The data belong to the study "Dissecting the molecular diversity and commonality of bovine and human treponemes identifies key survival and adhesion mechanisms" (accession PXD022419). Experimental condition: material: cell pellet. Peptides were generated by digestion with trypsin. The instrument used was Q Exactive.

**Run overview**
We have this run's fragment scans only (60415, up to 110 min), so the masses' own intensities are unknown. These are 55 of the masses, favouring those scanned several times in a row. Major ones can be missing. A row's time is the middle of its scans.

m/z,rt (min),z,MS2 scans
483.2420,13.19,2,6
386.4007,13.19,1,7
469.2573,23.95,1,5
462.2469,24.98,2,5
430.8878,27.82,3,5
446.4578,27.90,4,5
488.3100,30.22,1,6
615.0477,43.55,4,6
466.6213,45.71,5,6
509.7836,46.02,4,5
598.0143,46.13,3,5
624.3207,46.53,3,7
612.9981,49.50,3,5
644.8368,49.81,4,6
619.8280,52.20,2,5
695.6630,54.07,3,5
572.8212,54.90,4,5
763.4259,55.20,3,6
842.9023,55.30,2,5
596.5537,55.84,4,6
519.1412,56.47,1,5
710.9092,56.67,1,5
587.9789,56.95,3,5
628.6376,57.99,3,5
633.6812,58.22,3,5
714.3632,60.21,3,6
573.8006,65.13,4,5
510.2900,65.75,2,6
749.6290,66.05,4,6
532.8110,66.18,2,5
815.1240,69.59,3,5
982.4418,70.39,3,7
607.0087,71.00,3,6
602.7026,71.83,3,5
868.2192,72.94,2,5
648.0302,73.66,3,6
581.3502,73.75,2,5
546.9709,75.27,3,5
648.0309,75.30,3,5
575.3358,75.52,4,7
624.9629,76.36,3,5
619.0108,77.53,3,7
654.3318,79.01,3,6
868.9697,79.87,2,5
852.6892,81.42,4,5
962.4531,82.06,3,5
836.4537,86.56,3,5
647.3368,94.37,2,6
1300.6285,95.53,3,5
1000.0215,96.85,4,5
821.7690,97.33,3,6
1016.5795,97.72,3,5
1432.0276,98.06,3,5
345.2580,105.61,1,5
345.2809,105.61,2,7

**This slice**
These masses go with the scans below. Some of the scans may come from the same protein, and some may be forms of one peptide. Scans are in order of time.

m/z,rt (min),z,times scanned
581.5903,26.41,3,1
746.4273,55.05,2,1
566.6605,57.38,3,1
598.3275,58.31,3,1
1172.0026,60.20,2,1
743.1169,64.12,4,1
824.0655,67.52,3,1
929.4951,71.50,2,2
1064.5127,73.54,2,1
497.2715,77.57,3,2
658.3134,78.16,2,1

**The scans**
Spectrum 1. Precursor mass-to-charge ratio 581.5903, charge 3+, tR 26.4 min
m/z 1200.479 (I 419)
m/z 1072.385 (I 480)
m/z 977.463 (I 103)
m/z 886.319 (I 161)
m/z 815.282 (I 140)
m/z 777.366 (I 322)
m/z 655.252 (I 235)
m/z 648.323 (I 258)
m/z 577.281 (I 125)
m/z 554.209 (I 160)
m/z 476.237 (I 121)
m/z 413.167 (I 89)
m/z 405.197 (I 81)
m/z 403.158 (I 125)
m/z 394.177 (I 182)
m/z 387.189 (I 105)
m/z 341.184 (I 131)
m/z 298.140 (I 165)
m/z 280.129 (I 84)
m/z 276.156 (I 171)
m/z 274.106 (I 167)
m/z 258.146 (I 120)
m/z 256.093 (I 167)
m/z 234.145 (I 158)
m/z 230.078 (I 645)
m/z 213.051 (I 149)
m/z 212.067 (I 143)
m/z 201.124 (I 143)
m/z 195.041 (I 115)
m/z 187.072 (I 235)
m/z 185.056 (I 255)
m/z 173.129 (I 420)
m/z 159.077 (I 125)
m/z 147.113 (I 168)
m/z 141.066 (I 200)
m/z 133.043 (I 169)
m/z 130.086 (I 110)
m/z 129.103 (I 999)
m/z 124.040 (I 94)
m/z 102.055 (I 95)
Peaks accounted for:
m/z 147.11: y1 +K
m/z 234.15: y2 +S
m/z 394.18: y3 +C[Carbamidomethyl]
m/z 554.21: y4 +C[Carbamidomethyl]
m/z 655.25: y5 +T
m/z 815.28: y6 +C[Carbamidomethyl]
m/z 886.32: y7 +A
m/z 1072.39: y9 +GE
m/z 1200.48: y10 +K
m/z 230.08: b2 +DN
m/z 129.10: y1-18
m/z 130.09: y1-17
m/z 212.07: b2-18
m/z 213.05: b2-17
m/z 413.17: b4-17
m/z 102.06: immonium E
m/z 133.04: immonium C(cam)
Possible peptides:
#1 DNISIKGEAC[Carbamidomethyl]TC[Carbamidomethyl]C[Carbamidomethyl]SK | 0.99
Protein: Glutamyl-tRNA(Gln) amidotransferase subunit A (gatA, A0A0B7GXQ5, Treponema phagedenis)
Looks chimeric with: ADSLEATAEEK, charge 2, m/z 582.28; its peaks: b2 187.07, b3 274.11, y2 276.16, b4 387.19, y3 405.20, y4 476.24, y5 577.28, y6 648.32, y7 777.37

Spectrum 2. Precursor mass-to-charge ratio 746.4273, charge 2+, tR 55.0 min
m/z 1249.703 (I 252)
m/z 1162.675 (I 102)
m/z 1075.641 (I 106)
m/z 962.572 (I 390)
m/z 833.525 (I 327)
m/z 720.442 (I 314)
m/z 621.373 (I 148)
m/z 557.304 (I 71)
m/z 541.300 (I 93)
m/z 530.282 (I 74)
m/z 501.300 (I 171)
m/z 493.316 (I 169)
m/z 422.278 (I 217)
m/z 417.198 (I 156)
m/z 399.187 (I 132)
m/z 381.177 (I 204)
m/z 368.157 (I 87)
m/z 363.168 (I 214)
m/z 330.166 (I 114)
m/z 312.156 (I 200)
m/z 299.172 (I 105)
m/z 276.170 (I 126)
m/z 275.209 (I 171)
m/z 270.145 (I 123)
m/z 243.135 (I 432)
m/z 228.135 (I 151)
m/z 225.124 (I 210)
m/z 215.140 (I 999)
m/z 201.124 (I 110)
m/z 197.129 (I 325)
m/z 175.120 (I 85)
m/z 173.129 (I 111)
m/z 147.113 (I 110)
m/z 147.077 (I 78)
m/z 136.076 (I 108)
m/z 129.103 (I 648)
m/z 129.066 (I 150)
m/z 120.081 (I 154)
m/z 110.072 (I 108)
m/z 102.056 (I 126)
Peaks accounted for:
m/z 147.11: y1 +K
m/z 275.21: y2 +K
m/z 422.28: y3 +F
m/z 493.32: y4 +A
m/z 621.37: y5 +Q
m/z 720.44: y6 +V
m/z 833.53: y7 +I
m/z 962.57: y8 +E
m/z 1075.64: y9 +L
m/z 1162.68: y10 +S
m/z 1249.70: y11 +S
m/z 243.14: b2 +EL
m/z 330.17: b3 +S
m/z 417.20: b4 +S
m/z 530.28: b5 +L
m/z 129.10: y1-18
m/z 225.12: b2-18
m/z 312.16: b3-18
m/z 399.19: b4-18
m/z 102.06: a1
m/z 215.14: a2
m/z 173.13: internal-LS-28
m/z 201.12: internal-LS
m/z 228.14: internal-VQ
m/z 276.17: internal-FK
m/z 299.17: internal-VQA
m/z 120.08: immonium F
Possible peptides:
#1 ELSSLEIVQAFKK | 0.99
Protein: Glutamyl-tRNA(Gln) amidotransferase subunit A (gatA, A0A0B7GXQ5, Treponema phagedenis)

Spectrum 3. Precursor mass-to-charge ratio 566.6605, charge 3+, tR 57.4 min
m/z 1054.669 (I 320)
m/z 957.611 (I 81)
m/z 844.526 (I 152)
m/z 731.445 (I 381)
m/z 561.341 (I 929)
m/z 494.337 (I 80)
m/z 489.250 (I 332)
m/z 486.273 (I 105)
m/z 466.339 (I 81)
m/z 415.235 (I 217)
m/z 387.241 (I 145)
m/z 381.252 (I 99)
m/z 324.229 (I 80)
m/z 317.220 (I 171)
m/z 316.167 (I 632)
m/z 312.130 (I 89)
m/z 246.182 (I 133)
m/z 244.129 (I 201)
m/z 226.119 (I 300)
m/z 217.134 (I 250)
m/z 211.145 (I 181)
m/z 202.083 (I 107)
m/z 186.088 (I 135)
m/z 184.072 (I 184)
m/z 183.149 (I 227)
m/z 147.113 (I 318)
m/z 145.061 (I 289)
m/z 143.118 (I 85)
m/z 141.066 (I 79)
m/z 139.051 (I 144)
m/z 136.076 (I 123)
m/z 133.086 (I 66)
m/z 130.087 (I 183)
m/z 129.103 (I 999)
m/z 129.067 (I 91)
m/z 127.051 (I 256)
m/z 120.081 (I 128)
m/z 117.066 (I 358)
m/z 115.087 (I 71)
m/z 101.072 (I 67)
Peaks accounted for:
m/z 147.11: y1 +K
m/z 246.18: y2 +V
m/z 317.22: y3 +A
m/z 561.34: y5 +PF
m/z 731.45: y7 +GL
m/z 844.53: y8 +L
m/z 957.61: y9 +L
m/z 1054.67: y10 +P
m/z 145.06: b2 +GS
m/z 202.08: b3 +G
m/z 129.10: y1-18
m/z 130.09: y1-17
m/z 127.05: b2-18
m/z 184.07: b3-18
m/z 312.13: b5-18
m/z 117.07: a2
m/z 101.07: internal-GA-28
m/z 129.07: internal-GA
m/z 183.15: internal-PL-28
m/z 186.09: internal-GGA
m/z 211.15: internal-PL
m/z 244.13: internal-DK
m/z 316.17: internal-PFA
m/z 324.23: internal-PLL
m/z 381.25: internal-PLLG
m/z 415.24: internal-GLPF
m/z 494.34: internal-PLLGL
m/z 120.08: immonium F
Possible peptides:
#1 GSGGAADKPLLGLPFAVK | 0.99
Protein: Glutamyl-tRNA(Gln) amidotransferase subunit A (gatA, A0A0B7GXQ5, Treponema phagedenis)

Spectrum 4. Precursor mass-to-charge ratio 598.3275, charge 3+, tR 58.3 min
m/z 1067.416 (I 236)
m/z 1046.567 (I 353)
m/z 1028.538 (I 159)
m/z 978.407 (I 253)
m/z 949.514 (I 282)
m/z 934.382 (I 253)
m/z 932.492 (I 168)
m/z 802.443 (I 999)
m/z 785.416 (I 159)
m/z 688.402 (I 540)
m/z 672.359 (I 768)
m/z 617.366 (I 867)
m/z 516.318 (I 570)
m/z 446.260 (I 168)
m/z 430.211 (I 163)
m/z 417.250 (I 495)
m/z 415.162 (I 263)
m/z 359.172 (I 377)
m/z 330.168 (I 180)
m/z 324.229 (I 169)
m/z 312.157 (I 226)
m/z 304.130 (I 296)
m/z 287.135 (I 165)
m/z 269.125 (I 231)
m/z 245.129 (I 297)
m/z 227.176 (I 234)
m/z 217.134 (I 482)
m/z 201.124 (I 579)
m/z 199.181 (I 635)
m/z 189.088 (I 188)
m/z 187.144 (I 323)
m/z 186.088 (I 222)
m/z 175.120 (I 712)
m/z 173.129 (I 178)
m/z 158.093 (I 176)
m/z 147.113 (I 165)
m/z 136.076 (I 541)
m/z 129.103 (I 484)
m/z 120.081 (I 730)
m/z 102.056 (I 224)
Peaks accounted for:
m/z 175.12: y1 +R
m/z 417.25: y3 +IE
m/z 516.32: y4 +V
m/z 617.37: y5 +T
m/z 688.40: y6 +A
m/z 802.44: y7 +N
m/z 949.51: y8 +F
m/z 1046.57: y9 +P
m/z 227.18: b2 +IL
m/z 158.09: y1-17
m/z 287.14: y2-17
m/z 785.42: y7-17
m/z 932.49: y8-17
m/z 199.18: a2
m/z 173.13: internal-TV-28
m/z 186.09: internal-QG
m/z 201.12: internal-TV
m/z 217.13: internal-PF-28
m/z 245.13: internal-PF
m/z 359.17: internal-PFN
m/z 430.21: internal-APFN
m/z 102.06: immonium E
m/z 120.08: immonium F
m/z 136.08: immonium Y
Possible peptides:
#1 ILQGYTAPFNATVIER | 0.99
Protein: Glutamyl-tRNA(Gln) amidotransferase subunit A (gatA, A0A0B7GXQ5, Treponema phagedenis)

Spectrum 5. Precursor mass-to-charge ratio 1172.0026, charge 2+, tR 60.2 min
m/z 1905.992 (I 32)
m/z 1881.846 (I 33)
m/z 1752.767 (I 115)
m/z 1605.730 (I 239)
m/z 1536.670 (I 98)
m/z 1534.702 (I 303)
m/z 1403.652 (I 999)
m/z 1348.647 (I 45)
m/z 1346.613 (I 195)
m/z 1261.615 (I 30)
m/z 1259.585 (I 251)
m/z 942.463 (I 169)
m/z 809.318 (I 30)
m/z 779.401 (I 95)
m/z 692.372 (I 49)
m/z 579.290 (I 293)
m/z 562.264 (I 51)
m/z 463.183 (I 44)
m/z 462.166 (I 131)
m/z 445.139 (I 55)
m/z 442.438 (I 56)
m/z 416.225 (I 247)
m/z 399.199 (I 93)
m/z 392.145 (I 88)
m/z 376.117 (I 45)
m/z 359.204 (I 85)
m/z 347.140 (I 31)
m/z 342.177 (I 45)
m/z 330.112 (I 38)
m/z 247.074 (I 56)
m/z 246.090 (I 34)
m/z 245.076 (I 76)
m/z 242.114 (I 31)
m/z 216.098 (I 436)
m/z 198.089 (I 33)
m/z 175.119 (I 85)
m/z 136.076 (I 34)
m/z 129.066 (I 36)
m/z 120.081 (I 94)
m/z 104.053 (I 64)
Peaks accounted for:
m/z 175.12: y1 +R
m/z 359.20: y3 +PS
m/z 416.23: y4 +G
m/z 579.29: y5 +Y
m/z 692.37: y6 +I
m/z 779.40: y7 +S
m/z 942.46: y8 +Y
m/z 1259.59: y11 +STE
m/z 1346.61: y12 +S
m/z 1403.65: y13 +G
m/z 1534.70: y14 +M
m/z 1605.73: y15 +A
m/z 1752.77: y16 +F
m/z 1881.85: y17 +E
m/z 216.10: b2 +TN
m/z 347.14: b3 +M
m/z 462.17: b4 +D
m/z 809.32: b7 +EFA
m/z 342.18: y3-17
m/z 399.20: y4-17
m/z 562.26: y5-17
m/z 198.09: b2-18
m/z 330.11: b3-17
m/z 445.14: b4-17
m/z 242.11: internal-GPS
m/z 245.08: internal-DE
m/z 246.09: internal-NM
m/z 247.07: internal-MD
m/z 376.12: internal-MDE
m/z 392.15: internal-DEF
m/z 463.18: internal-DEFA
m/z 104.05: immonium M
m/z 120.08: immonium F
m/z 136.08: immonium Y
Possible peptides:
#1 TNMDEFAMGSSTEYSIYGPSR | 0.99
Protein: Glutamyl-tRNA(Gln) amidotransferase subunit A (gatA, A0A0B7GXQ5, Treponema phagedenis)

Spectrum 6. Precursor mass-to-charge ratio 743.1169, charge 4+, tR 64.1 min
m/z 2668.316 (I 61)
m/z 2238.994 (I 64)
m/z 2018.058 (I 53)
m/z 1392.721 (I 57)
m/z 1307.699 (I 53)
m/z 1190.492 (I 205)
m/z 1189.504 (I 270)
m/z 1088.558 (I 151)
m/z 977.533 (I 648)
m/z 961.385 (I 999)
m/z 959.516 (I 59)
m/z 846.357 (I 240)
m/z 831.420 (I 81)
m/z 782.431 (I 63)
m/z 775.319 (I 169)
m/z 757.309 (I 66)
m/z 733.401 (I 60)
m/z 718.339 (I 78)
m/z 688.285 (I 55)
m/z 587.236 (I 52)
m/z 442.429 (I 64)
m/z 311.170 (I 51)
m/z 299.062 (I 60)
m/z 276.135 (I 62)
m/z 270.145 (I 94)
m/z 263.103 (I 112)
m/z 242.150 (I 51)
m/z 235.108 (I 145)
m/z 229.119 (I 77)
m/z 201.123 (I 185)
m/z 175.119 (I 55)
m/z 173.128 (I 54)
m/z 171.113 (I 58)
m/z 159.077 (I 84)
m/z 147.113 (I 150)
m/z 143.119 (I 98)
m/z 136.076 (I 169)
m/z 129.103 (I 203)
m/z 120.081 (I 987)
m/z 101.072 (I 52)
Peaks accounted for:
m/z 147.11: y1 +K
m/z 733.40: y6
m/z 977.53: y8 +PF
m/z 1392.72: y12
m/z 587.24: b5
m/z 688.29: b6 +T
m/z 775.32: b7 +S
m/z 846.36: b8 +A
m/z 961.39: b9 +D
m/z 1189.50: b11 +ID
m/z 129.10: y1-18
m/z 959.52: y8-18
m/z 1088.56: y9-17
m/z 757.31: b7-18
m/z 159.08: a2
m/z 143.12: internal-GL-28
m/z 171.11: internal-GL
m/z 173.13: internal-LS-28
m/z 201.12: internal-LS
m/z 229.12: internal-DI
m/z 235.11: internal-FS
m/z 242.15: internal-IQ
m/z 263.10: internal-DF
m/z 276.14: internal-FAG
m/z 718.34: internal-PFSKEE
m/z 101.07: immonium Q
m/z 120.08: immonium F
Possible peptides:
#1 DARDETSADIDFAGLSSIQPFSKEELK | 0.90
Protein: Glutamyl-tRNA(Gln) amidotransferase subunit A (gatA, A0A0B7GXQ5, Treponema phagedenis)

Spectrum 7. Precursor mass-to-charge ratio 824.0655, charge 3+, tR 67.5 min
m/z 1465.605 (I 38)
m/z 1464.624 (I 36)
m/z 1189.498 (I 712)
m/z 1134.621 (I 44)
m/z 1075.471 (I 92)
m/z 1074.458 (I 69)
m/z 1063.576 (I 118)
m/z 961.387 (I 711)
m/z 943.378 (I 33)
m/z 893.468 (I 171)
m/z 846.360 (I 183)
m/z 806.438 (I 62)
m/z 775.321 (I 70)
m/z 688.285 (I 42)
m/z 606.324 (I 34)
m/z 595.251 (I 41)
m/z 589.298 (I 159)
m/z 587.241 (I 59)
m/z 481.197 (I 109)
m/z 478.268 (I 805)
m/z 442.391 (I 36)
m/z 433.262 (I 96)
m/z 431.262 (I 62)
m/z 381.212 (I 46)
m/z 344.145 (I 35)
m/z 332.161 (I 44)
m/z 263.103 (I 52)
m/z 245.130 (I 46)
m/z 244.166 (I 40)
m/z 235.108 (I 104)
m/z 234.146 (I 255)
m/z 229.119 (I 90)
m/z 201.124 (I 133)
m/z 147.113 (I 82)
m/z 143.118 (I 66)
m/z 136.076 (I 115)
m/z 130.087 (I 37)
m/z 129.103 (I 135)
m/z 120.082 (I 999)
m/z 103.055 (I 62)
Relative to scan 6, this peptide measures about 499.26 Da lighter. Shared peaks include scan 6's b5, b6, b7, b8, b9, b11 and y1. Moved by the same mass: that scan's y8 to 478.27 (y4 here), y12 to 893.47 (y8 here).
Peaks accounted for:
m/z 147.11: y1 +K
m/z 234.15: y2 +S
m/z 381.21: y3 +F
m/z 478.27: y4 +P
m/z 606.32: y5 +Q
m/z 806.44: y7 +SI
m/z 893.47: y8 +S
m/z 1063.58: y10 +GL
m/z 1134.62: y11 +A
m/z 587.24: b5
m/z 688.29: b6 +T
m/z 775.32: b7 +S
m/z 846.36: b8 +A
m/z 961.39: b9 +D
m/z 481.20: b9^2+
m/z 1074.46: b10 +I
m/z 1189.50: b11 +D
m/z 595.25: b11^2+
m/z 1464.62: b14 +FAG
m/z 129.10: y1-18
m/z 130.09: y1-17
m/z 589.30: y5-17
m/z 943.38: b9-18
m/z 201.12: internal-LS
m/z 229.12: internal-DI
m/z 235.11: internal-FS
m/z 245.13: internal-PF
m/z 263.10: internal-DF
m/z 332.16: internal-PFS
m/z 344.15: internal-DID
m/z 120.08: immonium F
m/z 1075.47: b10 iso1
Possible peptides:
#1 DARDETSADIDFAGLSSIQPFSK | 0.99
Protein: Glutamyl-tRNA(Gln) amidotransferase subunit A (gatA, A0A0B7GXQ5, Treponema phagedenis)

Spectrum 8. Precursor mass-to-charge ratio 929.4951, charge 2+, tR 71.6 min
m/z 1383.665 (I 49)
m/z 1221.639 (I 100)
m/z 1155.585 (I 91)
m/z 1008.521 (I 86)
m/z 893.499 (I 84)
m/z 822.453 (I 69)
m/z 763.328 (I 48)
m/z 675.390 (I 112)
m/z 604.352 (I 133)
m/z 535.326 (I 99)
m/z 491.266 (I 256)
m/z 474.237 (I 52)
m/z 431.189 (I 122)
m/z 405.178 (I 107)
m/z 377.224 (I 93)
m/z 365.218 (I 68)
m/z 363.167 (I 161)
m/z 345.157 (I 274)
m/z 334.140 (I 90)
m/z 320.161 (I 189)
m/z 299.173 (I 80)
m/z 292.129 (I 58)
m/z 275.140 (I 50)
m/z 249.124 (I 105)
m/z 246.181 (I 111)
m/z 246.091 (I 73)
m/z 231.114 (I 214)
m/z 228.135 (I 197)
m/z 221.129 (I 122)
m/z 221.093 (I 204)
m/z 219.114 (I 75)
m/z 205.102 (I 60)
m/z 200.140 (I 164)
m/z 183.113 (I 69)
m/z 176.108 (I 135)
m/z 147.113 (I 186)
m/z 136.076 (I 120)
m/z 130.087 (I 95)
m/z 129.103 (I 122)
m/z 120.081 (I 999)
Peaks accounted for:
m/z 147.11: y1 +K
m/z 365.22: y3 +FA
m/z 535.33: y5 +GL
m/z 1221.64: y12
m/z 221.09: b2 +YG
m/z 320.16: b3 +V
m/z 129.10: y1-18
m/z 130.09: y1-17
m/z 200.14: y2-18
m/z 292.13: internal-FGS
m/z 120.08: immonium F
m/z 136.08: immonium Y
Possible peptides:
#1 YGVVAFGSSLDQVGLFAK | 0.90
Protein: Glutamyl-tRNA(Gln) amidotransferase subunit A (gatA, A0A0B7GXQ5, Treponema phagedenis)
Looks chimeric with: FTNLNNFDAFAINMVK, charge 2, m/z 929.96; its peaks: y2 246.18, b2 249.12, b3 363.17, y3 377.22, y4 491.27, y5 604.35, y6 675.39, y7 822.45, y8 893.50, y9 1008.52, y10 1155.59

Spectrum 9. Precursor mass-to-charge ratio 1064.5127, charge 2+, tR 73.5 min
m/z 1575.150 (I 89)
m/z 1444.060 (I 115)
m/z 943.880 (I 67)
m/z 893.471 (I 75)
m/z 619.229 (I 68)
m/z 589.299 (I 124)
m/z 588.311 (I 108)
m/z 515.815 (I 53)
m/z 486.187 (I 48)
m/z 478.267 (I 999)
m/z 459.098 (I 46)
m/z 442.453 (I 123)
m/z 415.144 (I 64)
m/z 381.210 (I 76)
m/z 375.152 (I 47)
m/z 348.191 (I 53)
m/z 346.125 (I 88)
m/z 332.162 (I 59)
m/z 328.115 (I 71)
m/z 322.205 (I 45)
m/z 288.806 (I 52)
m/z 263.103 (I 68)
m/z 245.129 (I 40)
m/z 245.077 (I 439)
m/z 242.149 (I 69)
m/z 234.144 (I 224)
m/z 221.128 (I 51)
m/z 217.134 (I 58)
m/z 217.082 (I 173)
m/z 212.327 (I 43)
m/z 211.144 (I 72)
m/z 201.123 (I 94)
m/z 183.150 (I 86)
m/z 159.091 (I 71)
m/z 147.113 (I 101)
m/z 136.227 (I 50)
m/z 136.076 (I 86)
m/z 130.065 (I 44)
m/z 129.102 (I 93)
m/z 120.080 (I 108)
Compared with scan 7, this peptide measures about 342.16 Da lighter. The peaks in common include that scan's y1, y2, y3, y4 and y8. Moved by the same mass: scan 7's b5 to 245.08 (b2 here), b6 to 346.13 (b3 here), b9 to 619.23 (b6 here).
Peaks accounted for:
m/z 147.11: y1 +K
m/z 234.14: y2 +S
m/z 381.21: y3 +F
m/z 478.27: y4 +P
m/z 893.47: y8
m/z 245.08: b2 +DE
m/z 346.13: b3 +T
m/z 619.23: b6 +SAD
m/z 129.10: y1-18
m/z 588.31: y5-18
m/z 589.30: y5-17
m/z 328.12: b3-18
m/z 415.14: b4-18
m/z 486.19: b5-18
m/z 217.08: a2
m/z 201.12: internal-LS
m/z 217.13: internal-PF-28
m/z 242.15: internal-IQ
m/z 245.13: internal-PF
m/z 263.10: internal-DF
m/z 332.16: internal-PFS
m/z 375.15: internal-TSAD
m/z 120.08: immonium F
Possible peptides:
#1 DETSADIDFAGLSSIQPFSK | 0.90
Protein: Glutamyl-tRNA(Gln) amidotransferase subunit A (gatA, A0A0B7GXQ5, Treponema phagedenis)

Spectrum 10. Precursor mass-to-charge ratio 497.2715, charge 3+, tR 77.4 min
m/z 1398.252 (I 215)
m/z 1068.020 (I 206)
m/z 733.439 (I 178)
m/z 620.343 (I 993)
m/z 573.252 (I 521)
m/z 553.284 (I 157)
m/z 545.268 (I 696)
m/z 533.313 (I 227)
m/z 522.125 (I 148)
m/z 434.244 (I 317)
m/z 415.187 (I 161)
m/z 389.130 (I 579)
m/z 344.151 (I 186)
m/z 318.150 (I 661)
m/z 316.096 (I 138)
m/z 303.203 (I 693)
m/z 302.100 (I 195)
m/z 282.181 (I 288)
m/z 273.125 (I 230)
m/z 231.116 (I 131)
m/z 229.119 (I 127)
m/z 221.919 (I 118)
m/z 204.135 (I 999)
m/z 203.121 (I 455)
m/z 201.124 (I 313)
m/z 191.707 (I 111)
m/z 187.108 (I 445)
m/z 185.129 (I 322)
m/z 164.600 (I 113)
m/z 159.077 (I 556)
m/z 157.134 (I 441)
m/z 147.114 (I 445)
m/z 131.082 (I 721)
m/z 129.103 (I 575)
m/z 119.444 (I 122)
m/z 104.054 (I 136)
Peaks accounted for:
m/z 147.11: y1 +K
m/z 204.14: y2 +G
m/z 303.20: y3 +V
m/z 434.24: y4 +M
m/z 533.31: y5 +V
m/z 620.34: y6 +S
m/z 159.08: b2 +SA
m/z 389.13: b4 +DD
m/z 573.25: b6 +IA
m/z 129.10: y1-18
m/z 187.11: y2-17
m/z 131.08: a2
m/z 157.13: internal-IA-28
m/z 185.13: internal-IA
m/z 201.12: internal-LS
m/z 203.12: internal-VM-28
m/z 229.12: internal-DI
m/z 231.12: internal-VM
m/z 302.10: internal-ADD
m/z 318.15: internal-SVM
m/z 104.05: immonium M
Possible peptides:
#1 SADDIALALSVMVGK | 0.99
Protein: Glutamyl-tRNA(Gln) amidotransferase subunit A (gatA, A0A0B7GXQ5, Treponema phagedenis)

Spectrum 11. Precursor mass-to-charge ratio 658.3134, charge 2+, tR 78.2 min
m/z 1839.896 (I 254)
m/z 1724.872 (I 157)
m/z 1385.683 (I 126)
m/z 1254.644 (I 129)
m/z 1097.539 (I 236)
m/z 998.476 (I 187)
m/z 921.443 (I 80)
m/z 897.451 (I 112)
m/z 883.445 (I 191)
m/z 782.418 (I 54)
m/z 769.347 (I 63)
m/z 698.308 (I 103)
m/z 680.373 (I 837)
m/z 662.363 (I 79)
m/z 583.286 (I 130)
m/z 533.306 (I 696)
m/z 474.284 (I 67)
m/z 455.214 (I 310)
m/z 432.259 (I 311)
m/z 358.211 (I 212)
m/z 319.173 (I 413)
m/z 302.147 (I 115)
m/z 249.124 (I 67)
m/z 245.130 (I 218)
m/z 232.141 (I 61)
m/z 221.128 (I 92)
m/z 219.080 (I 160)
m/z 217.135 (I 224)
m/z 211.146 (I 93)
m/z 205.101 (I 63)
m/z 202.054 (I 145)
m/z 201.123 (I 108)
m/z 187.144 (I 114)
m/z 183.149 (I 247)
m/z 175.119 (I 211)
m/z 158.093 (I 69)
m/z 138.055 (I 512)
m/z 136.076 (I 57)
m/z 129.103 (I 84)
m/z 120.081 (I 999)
Peaks accounted for:
m/z 175.12: y1 +R
m/z 474.28: y3 +WL
m/z 883.45: y6 +FFD
m/z 998.48: y7 +D
m/z 1097.54: y8 +V
m/z 219.08: b2 +AM[Oxidation]
m/z 158.09: y1-17
m/z 120.08: immonium F
Possible peptides:
#1 AM[Oxidation]VDFFDWLR | 0.99
Protein: Glutamyl-tRNA(Gln) amidotransferase subunit A (gatA, A0A0B7GXQ5, Treponema phagedenis)
Looks chimeric with: DPVRDDAKPFLMPIEDIFTISGR, charge 4, m/z 658.84; its peaks: y2 232.14, y3 319.17, y4 432.26, y5 533.31, b5 583.29, y6 680.37, b6 698.31, b7 769.35, b11 1254.64, b12 1385.68, b15 1724.87, b16 1839.90

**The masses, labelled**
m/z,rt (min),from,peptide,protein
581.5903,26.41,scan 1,DNISIKGEAC[Carbamidomethyl]TC[Carbamidomethyl]C[Carbamidomethyl]SK,gatA
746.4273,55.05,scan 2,ELSSLEIVQAFKK,gatA
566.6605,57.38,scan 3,GSGGAADKPLLGLPFAVK,gatA
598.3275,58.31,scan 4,ILQGYTAPFNATVIER,gatA
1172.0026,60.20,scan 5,TNMDEFAMGSSTEYSIYGPSR,gatA
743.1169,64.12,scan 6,DARDETSADIDFAGLSSIQPFSKEELK,gatA
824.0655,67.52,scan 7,DARDETSADIDFAGLSSIQPFSK,gatA
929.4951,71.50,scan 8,YGVVAFGSSLDQVGLFAK,gatA
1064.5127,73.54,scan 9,DETSADIDFAGLSSIQPFSK,gatA
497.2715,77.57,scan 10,SADDIALALSVMVGK,gatA
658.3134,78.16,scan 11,AM[Oxidation]VDFFDWLR,gatA

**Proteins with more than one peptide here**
- Scans 1, 2, 3, 4, 5, 6, 7, 8, 9, 10 and 11: 11 peptides of Glutamyl-tRNA(Gln) amidotransferase subunit A (gatA, A0A0B7GXQ5, Treponema phagedenis). These scans cover residues 19-31, 65-113, 125-145, 204-263 and 286-295 of its 485 residues.